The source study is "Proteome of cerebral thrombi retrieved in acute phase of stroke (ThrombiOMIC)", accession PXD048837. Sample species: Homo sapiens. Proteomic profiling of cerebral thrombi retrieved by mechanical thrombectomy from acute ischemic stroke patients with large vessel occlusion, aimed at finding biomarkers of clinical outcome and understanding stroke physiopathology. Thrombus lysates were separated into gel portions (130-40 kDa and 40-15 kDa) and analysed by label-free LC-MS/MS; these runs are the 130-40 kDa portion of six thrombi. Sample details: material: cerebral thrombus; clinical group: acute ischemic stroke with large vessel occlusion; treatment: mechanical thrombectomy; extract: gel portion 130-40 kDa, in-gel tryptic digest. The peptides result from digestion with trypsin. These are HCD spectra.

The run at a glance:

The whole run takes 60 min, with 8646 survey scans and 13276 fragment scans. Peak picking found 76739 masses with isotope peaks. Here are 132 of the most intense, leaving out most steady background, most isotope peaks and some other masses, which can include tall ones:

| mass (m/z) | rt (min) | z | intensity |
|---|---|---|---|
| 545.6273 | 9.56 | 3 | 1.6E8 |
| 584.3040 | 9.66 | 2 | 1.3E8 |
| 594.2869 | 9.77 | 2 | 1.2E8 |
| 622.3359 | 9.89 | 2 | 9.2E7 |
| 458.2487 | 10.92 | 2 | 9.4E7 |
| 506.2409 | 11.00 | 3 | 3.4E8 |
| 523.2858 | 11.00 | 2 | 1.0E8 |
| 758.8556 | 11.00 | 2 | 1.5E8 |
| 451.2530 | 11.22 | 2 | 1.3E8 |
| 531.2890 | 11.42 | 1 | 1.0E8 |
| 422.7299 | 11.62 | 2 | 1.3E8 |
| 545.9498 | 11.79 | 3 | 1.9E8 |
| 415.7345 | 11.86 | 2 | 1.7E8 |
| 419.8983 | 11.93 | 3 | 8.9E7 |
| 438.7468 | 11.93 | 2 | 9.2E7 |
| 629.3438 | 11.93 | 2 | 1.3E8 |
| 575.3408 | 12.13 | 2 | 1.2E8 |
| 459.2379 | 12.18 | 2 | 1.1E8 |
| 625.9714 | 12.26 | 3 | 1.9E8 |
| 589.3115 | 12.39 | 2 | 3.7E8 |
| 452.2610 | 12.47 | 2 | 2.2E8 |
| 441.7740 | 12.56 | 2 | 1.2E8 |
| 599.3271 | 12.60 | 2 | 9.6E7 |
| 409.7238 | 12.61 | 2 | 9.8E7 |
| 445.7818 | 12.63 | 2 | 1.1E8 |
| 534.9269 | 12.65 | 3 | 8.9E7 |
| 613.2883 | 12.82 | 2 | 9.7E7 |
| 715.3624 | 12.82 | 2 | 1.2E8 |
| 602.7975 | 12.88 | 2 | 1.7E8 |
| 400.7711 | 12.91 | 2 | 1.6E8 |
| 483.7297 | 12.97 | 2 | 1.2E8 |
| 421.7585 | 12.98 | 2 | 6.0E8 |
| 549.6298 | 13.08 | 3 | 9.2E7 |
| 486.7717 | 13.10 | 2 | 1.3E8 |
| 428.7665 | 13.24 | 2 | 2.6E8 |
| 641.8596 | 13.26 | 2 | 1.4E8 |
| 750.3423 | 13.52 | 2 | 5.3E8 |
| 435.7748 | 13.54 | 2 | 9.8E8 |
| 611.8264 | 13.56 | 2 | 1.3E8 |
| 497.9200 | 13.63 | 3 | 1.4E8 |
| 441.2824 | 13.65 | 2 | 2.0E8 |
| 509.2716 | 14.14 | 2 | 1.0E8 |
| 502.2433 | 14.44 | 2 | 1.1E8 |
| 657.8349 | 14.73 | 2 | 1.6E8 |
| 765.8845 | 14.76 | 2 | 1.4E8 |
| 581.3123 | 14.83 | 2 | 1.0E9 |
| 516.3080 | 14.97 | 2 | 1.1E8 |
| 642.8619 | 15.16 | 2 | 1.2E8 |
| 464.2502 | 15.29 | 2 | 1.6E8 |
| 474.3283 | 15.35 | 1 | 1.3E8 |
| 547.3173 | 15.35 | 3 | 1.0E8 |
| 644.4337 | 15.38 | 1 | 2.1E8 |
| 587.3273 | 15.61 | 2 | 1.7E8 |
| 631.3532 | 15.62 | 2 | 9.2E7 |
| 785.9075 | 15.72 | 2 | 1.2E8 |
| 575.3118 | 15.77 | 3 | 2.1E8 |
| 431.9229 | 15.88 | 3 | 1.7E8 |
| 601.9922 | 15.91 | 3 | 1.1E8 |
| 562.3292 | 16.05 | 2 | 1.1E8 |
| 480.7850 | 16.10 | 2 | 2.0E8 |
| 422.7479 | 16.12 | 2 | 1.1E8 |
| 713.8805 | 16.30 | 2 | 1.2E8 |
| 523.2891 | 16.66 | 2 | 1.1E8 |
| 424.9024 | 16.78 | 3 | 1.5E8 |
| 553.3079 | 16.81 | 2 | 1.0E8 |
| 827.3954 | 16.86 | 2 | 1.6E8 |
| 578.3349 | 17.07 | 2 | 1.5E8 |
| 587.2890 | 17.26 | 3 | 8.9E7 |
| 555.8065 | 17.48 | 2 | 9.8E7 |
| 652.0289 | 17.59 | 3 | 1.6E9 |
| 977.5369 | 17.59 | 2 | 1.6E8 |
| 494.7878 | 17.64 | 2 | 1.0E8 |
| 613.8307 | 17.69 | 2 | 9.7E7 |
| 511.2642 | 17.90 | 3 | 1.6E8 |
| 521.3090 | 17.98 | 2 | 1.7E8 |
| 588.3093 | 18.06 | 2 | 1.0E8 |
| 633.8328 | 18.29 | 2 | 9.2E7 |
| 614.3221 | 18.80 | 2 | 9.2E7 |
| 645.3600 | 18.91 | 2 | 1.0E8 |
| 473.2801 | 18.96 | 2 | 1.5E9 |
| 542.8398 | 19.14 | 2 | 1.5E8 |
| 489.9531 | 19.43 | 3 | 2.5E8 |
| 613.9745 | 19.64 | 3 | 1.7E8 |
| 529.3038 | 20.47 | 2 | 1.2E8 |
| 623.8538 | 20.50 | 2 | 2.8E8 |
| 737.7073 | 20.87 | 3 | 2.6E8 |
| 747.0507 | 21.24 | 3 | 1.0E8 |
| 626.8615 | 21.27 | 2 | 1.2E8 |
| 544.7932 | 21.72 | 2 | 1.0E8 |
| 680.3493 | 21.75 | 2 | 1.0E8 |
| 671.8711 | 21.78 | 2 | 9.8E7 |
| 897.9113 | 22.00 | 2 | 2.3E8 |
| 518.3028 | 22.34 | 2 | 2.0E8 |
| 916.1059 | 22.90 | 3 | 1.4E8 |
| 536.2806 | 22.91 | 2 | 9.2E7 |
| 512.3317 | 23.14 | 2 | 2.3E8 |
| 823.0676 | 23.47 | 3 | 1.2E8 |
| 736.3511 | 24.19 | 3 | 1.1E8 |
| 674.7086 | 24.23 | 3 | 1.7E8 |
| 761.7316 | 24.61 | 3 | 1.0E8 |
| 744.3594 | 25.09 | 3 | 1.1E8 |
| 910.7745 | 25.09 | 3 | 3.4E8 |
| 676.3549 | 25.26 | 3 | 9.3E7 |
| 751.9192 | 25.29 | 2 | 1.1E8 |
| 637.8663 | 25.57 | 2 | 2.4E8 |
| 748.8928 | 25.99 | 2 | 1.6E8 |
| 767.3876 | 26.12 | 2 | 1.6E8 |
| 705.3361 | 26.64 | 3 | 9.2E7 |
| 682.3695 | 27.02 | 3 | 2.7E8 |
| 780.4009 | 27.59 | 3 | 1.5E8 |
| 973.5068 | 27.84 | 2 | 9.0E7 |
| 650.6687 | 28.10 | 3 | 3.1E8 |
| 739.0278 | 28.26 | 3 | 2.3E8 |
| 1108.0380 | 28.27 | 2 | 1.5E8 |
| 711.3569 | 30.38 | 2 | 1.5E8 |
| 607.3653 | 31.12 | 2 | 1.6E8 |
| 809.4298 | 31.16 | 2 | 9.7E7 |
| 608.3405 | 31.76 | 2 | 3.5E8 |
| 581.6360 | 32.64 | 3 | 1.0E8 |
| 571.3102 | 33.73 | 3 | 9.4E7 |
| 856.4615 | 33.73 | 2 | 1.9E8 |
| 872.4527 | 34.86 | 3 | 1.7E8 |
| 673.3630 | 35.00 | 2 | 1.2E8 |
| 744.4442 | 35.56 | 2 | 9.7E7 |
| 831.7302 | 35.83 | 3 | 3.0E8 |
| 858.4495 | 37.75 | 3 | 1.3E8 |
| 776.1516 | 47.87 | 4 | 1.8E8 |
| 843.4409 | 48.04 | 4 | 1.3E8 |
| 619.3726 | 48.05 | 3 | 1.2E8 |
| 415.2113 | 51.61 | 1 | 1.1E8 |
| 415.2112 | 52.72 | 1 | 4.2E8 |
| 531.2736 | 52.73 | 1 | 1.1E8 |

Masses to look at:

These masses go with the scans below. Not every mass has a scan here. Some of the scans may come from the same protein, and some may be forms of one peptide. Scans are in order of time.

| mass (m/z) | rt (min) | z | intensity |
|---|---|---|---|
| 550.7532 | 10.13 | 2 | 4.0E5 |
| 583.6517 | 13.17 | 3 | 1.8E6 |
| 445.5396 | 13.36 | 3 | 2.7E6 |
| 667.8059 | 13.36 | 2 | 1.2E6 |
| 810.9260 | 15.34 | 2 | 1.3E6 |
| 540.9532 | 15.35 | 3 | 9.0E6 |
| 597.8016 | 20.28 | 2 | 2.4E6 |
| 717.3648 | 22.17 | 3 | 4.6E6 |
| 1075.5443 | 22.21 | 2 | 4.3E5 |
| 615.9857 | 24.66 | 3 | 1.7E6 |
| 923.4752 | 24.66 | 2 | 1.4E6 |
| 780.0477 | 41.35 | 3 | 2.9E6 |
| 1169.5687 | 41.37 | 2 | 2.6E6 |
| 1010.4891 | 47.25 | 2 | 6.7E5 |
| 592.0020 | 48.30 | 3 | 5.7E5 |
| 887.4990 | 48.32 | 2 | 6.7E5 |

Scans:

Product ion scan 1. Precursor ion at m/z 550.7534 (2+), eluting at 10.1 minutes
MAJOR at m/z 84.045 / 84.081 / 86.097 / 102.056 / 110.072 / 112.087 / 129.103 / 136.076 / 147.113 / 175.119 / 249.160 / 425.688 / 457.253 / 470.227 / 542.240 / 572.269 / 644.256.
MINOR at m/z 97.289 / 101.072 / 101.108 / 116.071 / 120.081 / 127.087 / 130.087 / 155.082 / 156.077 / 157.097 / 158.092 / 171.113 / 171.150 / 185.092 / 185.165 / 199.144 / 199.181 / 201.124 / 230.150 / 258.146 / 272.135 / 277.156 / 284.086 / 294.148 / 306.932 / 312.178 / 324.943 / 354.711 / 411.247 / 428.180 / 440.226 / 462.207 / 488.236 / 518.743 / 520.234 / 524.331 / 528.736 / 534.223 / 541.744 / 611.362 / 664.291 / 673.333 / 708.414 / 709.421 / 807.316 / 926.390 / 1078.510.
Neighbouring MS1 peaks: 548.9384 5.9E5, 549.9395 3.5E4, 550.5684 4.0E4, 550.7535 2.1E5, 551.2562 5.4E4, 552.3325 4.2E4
Shortlist:
1) YIETDPANR and a sodium ion in place of a proton (+21.982 Da), position not fixed by the fragments: 0.90
Protein: Gelsolin (GSN, P06396)
Assigned peaks: 175.119 is y1; 457.253 is y4; 673.333 is y6; 277.156 is b2; 428.180 is b3; 644.256 is b5; 926.390 is b8; 158.092 is y1-NH3; 272.135 is y2-NH3; 440.226 is y4-NH3; 249.160 is a2; 541.744 is precursor-H2O 2+; 542.240 is precursor-NH3 2+; 86.097 is immonium L/I; 112.087 is immonium R-NH3; 136.076 is immonium Y

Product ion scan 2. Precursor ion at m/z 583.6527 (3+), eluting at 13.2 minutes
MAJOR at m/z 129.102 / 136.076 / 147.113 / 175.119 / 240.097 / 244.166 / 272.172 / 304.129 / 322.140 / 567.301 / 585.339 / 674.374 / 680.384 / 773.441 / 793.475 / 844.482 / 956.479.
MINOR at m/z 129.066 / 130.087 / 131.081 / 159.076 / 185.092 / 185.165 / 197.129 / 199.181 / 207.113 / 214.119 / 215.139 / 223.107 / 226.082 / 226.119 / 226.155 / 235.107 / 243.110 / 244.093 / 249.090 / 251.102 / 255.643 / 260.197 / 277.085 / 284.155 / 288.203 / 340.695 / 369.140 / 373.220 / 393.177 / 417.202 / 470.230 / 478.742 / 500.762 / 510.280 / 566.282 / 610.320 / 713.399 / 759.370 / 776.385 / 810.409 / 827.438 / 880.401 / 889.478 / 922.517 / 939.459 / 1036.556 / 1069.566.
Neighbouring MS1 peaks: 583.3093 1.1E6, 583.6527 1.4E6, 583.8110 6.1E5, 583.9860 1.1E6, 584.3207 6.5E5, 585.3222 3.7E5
Shortlist:
1) KNQTLQNEILGHTPR: 0.99
Protein: Spectrin beta chain, erythrocytic (SPTB, P11277)
Assigned peaks: 175.119 is y1; 272.172 is y2; 373.220 is y3; 510.280 is y4; 255.643 is y4 2+; 567.301 is y5; 284.155 is y5 2+; 680.384 is y6; 340.695 is y6 2+; 793.475 is y7; 922.517 is y8; 1036.556 is y9; 585.339 is b5; 713.399 is b6; 827.438 is b7; 956.479 is b8; 478.742 is b8 2+; 1069.566 is b9; 226.119 is b2-NH3; 810.409 is b7-NH3; 939.459 is b8-NH3; 470.230 is b8-NH3 2+
Probably mixed in: ASYAVSETIPK/2 at m/z 583.31, with 147.113 is y1; 159.076 is b2; 244.166 is y2; 322.140 is b3; 393.177 is b4; 674.374 is y6; 773.441 is y7; 844.482 is y8

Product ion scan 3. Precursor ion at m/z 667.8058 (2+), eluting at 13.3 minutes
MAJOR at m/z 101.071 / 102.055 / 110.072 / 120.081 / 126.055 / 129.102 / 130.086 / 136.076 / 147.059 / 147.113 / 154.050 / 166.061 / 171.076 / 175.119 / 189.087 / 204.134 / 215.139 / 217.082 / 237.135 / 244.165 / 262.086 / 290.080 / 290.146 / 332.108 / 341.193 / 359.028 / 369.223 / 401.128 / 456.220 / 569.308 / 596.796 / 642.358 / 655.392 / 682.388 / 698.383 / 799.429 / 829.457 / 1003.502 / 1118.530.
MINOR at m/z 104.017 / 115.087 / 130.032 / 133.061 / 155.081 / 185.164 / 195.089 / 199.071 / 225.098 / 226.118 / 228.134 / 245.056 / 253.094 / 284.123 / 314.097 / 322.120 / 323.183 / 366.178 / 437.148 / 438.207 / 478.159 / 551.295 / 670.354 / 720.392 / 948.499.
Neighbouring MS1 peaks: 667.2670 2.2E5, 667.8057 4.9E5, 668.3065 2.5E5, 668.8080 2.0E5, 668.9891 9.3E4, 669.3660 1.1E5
Shortlist:
1) SEDC(pam)FILDHGK: 0.99
Protein: Gelsolin (GSN, P06396)
Assigned peaks: 147.113 is y1; 204.134 is y2; 341.193 is y3; 456.220 is y4; 569.308 is y5; 682.388 is y6; 829.457 is y7; 1003.502 is y8; 1118.530 is y9; 217.082 is b2; 332.108 is b3; 129.102 is y1-H2O; 130.086 is y1-NH3; 323.183 is y3-H2O; 438.207 is y4-H2O; 551.295 is y5-H2O; 199.071 is b2-H2O; 314.097 is b3-H2O; 189.087 is a2; 195.089 is int. HG; 225.098 is int. DH-CO; 253.094 is int. DH; 262.086 is int. DC(pam)-CO; 290.080 is int. DC(pam); 322.120 is int. C(pam)F; 366.178 is int. LDH; 437.148 is int. DC(pam)F; 102.055 is immonium E; 110.072 is immonium H; 120.081 is immonium F

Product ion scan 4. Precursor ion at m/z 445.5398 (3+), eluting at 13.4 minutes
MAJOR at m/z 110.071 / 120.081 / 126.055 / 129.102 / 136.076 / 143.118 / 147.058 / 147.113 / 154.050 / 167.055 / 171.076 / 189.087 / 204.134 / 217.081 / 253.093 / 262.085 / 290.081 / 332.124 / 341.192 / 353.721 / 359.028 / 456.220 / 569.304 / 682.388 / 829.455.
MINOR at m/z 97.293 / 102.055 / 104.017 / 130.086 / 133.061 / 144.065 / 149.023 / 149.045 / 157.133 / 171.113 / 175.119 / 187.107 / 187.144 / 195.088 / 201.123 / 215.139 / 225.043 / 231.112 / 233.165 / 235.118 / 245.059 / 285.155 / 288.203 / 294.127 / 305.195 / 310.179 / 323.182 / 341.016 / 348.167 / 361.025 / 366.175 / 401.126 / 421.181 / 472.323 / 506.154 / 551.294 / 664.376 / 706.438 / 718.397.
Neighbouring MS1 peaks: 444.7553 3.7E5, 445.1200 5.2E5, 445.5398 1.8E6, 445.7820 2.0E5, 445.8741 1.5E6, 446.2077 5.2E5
The same neutral mass as scan 3, at another charge and at about the same time. Recurring here: scan 3's b2, y1, y2, y3, y4, y5, y6 and y7.
Shortlist:
1) SEDC(pam)FILDHGK: 0.99
Protein: Gelsolin (GSN, P06396)
Assigned peaks: 147.113 is y1; 204.134 is y2; 341.192 is y3; 456.220 is y4; 569.304 is y5; 285.155 is y5 2+; 682.388 is y6; 829.455 is y7; 217.081 is b2; 506.154 is b4; 129.102 is y1-H2O; 130.086 is y1-NH3; 187.107 is y2-NH3; 323.182 is y3-H2O; 551.294 is y5-H2O; 664.376 is y6-H2O; 189.087 is a2; 195.088 is int. HG; 253.093 is int. DH; 262.085 is int. DC(pam)-CO; 290.081 is int. DC(pam); 366.175 is int. LDH; 102.055 is immonium E; 110.071 is immonium H; 120.081 is immonium F

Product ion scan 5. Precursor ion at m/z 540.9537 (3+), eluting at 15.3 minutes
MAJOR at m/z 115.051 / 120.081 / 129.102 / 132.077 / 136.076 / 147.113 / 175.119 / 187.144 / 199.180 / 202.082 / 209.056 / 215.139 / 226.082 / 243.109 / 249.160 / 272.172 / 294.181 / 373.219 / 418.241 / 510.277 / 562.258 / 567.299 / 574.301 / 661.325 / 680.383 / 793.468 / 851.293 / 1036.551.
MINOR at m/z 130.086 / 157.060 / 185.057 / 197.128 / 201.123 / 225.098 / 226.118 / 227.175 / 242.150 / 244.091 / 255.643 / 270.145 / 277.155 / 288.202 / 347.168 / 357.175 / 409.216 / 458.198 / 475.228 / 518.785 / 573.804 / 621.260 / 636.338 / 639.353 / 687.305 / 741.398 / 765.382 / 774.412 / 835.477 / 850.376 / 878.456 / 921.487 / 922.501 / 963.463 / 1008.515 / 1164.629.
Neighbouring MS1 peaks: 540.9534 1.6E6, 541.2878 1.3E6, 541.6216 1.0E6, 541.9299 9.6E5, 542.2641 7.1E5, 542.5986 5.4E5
Relative to scan 2, the neutral mass is about 128.10 Da lighter. Recurring here: scan 2's y2, y3, y4, y4 2+, y5, y6, y7 and y9.
Shortlist:
1) NQTLQNEILGHTPR: 0.99
Protein: Spectrin beta chain, erythrocytic (SPTB, P11277)
Assigned peaks: 175.119 is y1; 272.172 is y2; 373.219 is y3; 510.277 is y4; 255.643 is y4 2+; 567.299 is y5; 680.383 is y6; 793.468 is y7; 1036.551 is y9; 518.785 is y9 2+; 639.353 is y11 2+; 243.109 is b2; 573.804 is y10-H2O 2+; 574.301 is y10-NH3 2+; 225.098 is b2-H2O; 226.082 is b2-NH3; 357.175 is int. NEI; 409.216 is int. LGHT
Probably mixed in: YLSDHSFLVSQGDR/3 at m/z 541.93, with 277.155 is b2; 347.168 is y3; 475.228 is y4; 562.258 is y5; 661.325 is y6; 774.412 is y7; 850.376 is b7; 963.463 is b8; 1008.515 is y9

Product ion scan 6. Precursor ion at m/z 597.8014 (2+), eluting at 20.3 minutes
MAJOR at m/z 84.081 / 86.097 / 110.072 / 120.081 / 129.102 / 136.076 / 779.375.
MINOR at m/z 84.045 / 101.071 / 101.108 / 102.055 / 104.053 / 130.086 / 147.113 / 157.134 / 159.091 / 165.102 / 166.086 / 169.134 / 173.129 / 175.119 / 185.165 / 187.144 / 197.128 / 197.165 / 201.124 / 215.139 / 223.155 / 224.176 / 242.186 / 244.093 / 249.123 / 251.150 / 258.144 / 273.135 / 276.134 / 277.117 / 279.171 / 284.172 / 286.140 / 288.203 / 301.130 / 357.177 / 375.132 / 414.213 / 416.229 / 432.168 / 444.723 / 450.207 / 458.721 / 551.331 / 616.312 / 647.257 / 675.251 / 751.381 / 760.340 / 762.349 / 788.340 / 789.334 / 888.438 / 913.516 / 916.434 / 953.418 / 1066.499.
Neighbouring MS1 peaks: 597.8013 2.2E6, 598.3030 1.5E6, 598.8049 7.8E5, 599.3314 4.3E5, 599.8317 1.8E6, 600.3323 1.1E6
Shortlist:
1) KLENMYHLF: 0.99
Protein: Spectrin beta chain, erythrocytic (SPTB, P11277)
Assigned peaks: 166.086 is y1; 279.171 is y2; 416.229 is y3; 953.418 is y7; 1066.499 is y8; 242.186 is b2; 616.312 is b5; 779.375 is b6; 916.434 is b7; 458.721 is b7 2+; 224.176 is b2-H2O; 762.349 is b6-NH3; 450.207 is b7-NH3 2+; 101.108 is a1; 751.381 is a6; 888.438 is a7; 223.155 is int. HL-CO; 244.093 is int. EN; 251.150 is int. HL; 273.135 is int. YH-CO; 301.130 is int. YH; 357.177 is int. LEN; 375.132 is int. ENM; 414.213 is int. YHL; 432.168 is int. MYH; 84.045 is immonium E-H2O; 84.081 is immonium K-NH3; 86.097 is immonium L/I; 102.055 is immonium E; 104.053 is immonium M; 110.072 is immonium H; 120.081 is immonium F; 136.076 is immonium Y

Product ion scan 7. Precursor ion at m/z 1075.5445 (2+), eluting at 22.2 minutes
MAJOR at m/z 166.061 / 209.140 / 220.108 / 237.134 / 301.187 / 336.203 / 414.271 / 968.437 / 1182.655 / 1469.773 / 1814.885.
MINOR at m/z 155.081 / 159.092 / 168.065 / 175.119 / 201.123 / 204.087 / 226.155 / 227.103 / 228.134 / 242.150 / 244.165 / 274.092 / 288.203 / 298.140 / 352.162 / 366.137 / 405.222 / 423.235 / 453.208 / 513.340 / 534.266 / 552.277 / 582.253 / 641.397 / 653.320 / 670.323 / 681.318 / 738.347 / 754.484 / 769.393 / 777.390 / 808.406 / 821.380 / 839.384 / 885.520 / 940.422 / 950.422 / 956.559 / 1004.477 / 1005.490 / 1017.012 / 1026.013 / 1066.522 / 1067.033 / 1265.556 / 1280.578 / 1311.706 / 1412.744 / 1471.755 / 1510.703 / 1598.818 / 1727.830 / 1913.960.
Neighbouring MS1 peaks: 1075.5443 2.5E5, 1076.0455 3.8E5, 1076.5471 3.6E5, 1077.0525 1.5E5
Shortlist:
1) VHVSEEGTEPEAMLQVLGPK: 0.99
Protein: Gelsolin (GSN, P06396)
Assigned peaks: 244.165 is y2; 301.187 is y3; 414.271 is y4; 513.340 is y5; 641.397 is y6; 754.484 is y7; 885.520 is y8; 956.559 is y9; 1182.655 is y11; 1311.706 is y12; 1412.744 is y13; 1469.773 is y14; 1598.818 is y15; 1814.885 is y17; 1913.960 is y18; 1026.013 is y19 2+; 237.134 is b2; 336.203 is b3; 423.235 is b4; 552.277 is b5; 681.318 is b6; 738.347 is b7; 839.384 is b8; 968.437 is b9; 1265.556 is b12; 226.155 is y2-H2O; 1017.012 is y19-H2O 2+; 405.222 is b4-H2O; 534.266 is b5-H2O; 821.380 is b8-H2O; 950.422 is b9-H2O; 209.140 is a2; 1067.033 is precursor-NH3 2+; 155.081 is int. GP; 227.103 is int. EP; 228.134 is int. QV; 242.150 is int. LQ; 298.140 is int. PEA; 453.208 is int. HVSE; 670.323 is int. PEAMLQ

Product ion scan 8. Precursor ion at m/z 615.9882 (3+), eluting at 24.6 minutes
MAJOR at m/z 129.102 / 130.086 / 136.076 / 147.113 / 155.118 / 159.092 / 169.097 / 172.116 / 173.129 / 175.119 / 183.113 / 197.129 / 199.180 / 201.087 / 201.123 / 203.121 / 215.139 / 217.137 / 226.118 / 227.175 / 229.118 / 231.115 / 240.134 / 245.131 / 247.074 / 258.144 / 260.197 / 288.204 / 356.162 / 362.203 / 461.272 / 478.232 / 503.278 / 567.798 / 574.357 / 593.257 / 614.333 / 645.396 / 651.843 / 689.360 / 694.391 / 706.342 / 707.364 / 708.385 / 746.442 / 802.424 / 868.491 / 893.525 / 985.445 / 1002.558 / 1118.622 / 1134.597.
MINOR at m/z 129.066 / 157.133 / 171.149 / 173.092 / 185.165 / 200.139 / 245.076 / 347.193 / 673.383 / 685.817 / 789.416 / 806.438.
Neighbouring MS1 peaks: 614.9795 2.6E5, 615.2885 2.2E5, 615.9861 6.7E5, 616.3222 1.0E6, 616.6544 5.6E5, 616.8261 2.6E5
Shortlist:
1) (pyro)-QLMDEKPQFTALVSQK: 0.99
Protein: Spectrin beta chain, erythrocytic (SPTB, P11277)
Assigned peaks: 147.113 is y1; 362.203 is y3; 461.272 is y4; 574.357 is y5; 645.396 is y6; 746.442 is y7; 1118.622 is y10; 356.162 is b3; 129.102 is y1-H2O; 130.086 is y1-NH3; 258.144 is y2-NH3; 173.092 is y3-NH3 2+; 197.129 is a2

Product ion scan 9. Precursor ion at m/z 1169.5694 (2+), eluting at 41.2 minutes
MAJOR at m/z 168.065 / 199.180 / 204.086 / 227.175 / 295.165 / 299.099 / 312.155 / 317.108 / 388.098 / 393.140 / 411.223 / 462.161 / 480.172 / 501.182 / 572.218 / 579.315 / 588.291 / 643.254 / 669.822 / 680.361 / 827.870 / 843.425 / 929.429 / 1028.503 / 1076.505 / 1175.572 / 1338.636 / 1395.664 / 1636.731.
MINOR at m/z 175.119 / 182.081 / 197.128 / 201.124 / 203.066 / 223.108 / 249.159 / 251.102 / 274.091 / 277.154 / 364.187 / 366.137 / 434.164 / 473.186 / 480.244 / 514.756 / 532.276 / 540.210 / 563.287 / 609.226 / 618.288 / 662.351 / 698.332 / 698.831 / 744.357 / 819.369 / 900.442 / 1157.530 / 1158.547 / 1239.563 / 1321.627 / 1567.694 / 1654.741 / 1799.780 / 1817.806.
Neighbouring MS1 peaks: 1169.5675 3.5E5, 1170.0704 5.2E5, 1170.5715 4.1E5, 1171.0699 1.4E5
Shortlist:
1) VPVDPATYGQFYGGDSYIILY: 0.85
2) PVVDPATYGQFYGGDSYIILY: 0.10
These differ by one swap of neighbours.
Protein: Gelsolin (GSN, P06396)
Assigned peaks under the best match: 182.081 is y1; 295.165 is y2; 197.128 is b2; 411.223 is b4; 579.315 is b6; 680.361 is b7; 843.425 is b8; 900.442 is b9; 1028.503 is b10; 1175.572 is b11; 1338.636 is b12; 1395.664 is b13; 1567.694 is b15; 1654.741 is b16; 1817.806 is b17; 277.154 is y2-H2O; 662.351 is b7-H2O; 1158.547 is b11-NH3; 1636.731 is b16-H2O; 1799.780 is b17-H2O; 199.180 is int. II-CO; 203.066 is int. DS; 223.108 is int. SY-CO; 227.175 is int. II; 251.102 is int. SY; 312.155 is int. PVD; 317.108 is int. GGDS; 364.187 is int. SYI; 393.140 is int. YGGD; 480.244 is int. PVDPA; 618.288 is int. PATYGQ

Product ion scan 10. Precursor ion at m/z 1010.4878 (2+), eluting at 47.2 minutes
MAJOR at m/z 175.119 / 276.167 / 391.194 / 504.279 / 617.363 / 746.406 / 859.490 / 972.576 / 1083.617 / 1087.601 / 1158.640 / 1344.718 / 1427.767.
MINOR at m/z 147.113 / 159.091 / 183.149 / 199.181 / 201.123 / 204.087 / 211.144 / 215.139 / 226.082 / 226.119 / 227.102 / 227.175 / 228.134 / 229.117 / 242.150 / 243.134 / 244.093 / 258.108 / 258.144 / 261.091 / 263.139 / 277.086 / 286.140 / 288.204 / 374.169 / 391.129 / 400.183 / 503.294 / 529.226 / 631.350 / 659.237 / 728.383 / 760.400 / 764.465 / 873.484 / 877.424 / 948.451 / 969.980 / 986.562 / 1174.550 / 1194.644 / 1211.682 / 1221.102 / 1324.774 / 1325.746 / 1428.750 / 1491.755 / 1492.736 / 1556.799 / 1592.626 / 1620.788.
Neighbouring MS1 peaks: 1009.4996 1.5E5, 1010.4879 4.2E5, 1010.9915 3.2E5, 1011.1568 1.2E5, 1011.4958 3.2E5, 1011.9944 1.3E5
Shortlist:
1) DGLNEM(ox)WADLLELIDTR: 0.99
Protein: Spectrin beta chain, erythrocytic (SPTB, P11277)
Assigned peaks: 175.119 is y1; 276.167 is y2; 391.194 is y3; 504.279 is y4; 617.363 is y5; 746.406 is y6; 859.490 is y7; 972.576 is y8; 1087.601 is y9; 1158.640 is y10; 1344.718 is y11; 1491.755 is y12; 1620.788 is y13; 286.140 is b3; 400.183 is b4; 529.226 is b5; 374.169 is y3-NH3; 1556.799 is y13-CH4SO; 659.237 is b6-NH3; 258.144 is a3; 199.181 is int. LL-CO; 201.123 is int. DL-CO; 215.139 is int. LE-CO; 226.082 is int. NE-H2O; 227.175 is int. LL; 228.134 is int. LN; 229.117 is int. DL; 243.134 is int. LE; 244.093 is int. NE; 277.086 is int. EM(ox); 391.129 is int. NEM(ox); 159.091 is immonium W

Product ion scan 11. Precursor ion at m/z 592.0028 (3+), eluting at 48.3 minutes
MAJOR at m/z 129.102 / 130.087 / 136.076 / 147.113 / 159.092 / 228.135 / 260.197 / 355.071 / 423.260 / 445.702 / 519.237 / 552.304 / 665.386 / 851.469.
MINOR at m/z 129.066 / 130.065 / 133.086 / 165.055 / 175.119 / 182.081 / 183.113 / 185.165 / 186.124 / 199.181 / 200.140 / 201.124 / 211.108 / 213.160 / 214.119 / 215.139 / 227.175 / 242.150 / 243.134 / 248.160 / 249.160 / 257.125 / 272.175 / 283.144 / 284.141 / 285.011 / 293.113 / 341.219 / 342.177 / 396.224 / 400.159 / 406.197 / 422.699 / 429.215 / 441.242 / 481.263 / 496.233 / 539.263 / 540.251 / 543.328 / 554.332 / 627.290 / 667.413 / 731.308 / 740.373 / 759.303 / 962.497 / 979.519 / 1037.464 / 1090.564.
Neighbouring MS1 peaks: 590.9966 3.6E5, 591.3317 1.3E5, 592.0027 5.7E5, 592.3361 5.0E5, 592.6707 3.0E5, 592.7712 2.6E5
Shortlist:
1) GGVQVLLQQWIEYIK: 0.99
Protein: Cullin-4B (CUL4B, Q13620)
Assigned peaks: 147.113 is y1; 260.197 is y2; 423.260 is y3; 552.304 is y4; 665.386 is y5; 851.469 is y6; 979.519 is y7; 214.119 is b3; 342.177 is b4; 441.242 is b5; 554.332 is b6; 667.413 is b7; 129.102 is y1-H2O; 130.087 is y1-NH3; 962.497 is y7-NH3; 481.263 is y7-H2O 2+; 1090.564 is y8-NH3; 186.124 is a3; 341.219 is int. QVL; 406.197 is int. IEY; 429.215 is int. WIE; 136.076 is immonium Y; 159.092 is immonium W

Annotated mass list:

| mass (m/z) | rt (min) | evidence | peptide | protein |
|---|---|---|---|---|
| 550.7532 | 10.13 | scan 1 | YIETDPANR, carrying a sodium ion in place of a proton (+21.982 Da) at an undetermined site | GSN |
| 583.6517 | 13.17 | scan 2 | KNQTLQNEILGHTPR | SPTB |
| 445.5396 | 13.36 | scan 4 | SEDC(pam)FILDHGK | GSN |
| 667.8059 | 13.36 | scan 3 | SEDC(pam)FILDHGK | GSN |
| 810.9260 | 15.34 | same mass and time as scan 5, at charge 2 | NQTLQNEILGHTPR | SPTB |
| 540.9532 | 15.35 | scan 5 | NQTLQNEILGHTPR | SPTB |
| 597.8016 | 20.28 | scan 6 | KLENMYHLF | SPTB |
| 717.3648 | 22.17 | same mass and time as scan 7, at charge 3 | VHVSEEGTEPEAMLQVLGPK | GSN |
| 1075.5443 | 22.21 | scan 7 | VHVSEEGTEPEAMLQVLGPK | GSN |
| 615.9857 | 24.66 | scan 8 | (pyro)-QLMDEKPQFTALVSQK | SPTB |
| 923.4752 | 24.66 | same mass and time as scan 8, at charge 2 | (pyro)-QLMDEKPQFTALVSQK | SPTB |
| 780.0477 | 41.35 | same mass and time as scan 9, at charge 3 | VPVDPATYGQFYGGDSYIILY | GSN |
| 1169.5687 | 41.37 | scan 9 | VPVDPATYGQFYGGDSYIILY | GSN |
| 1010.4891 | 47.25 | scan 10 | DGLNEM(ox)WADLLELIDTR | SPTB |
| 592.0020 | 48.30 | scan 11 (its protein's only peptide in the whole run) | GGVQVLLQQWIEYIK | CUL4B (rests on one peptide) |
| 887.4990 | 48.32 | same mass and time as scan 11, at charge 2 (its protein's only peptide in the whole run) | GGVQVLLQQWIEYIK | CUL4B (rests on one peptide) |

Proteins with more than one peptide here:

- Scans 1, 3, 4, 7 and 9: 4 peptides of Gelsolin (GSN, P06396). These scans cover residues 258-277, 328-338, 458-478 and 730-738 of its 782 residues.
- Scans 2, 5, 6, 8 and 10: 5 peptides of Spectrin beta chain, erythrocytic (SPTB, P11277). These scans cover residues 1338-1353, 1519-1533, 1685-1693 and 1773-1789 of its 2137 residues.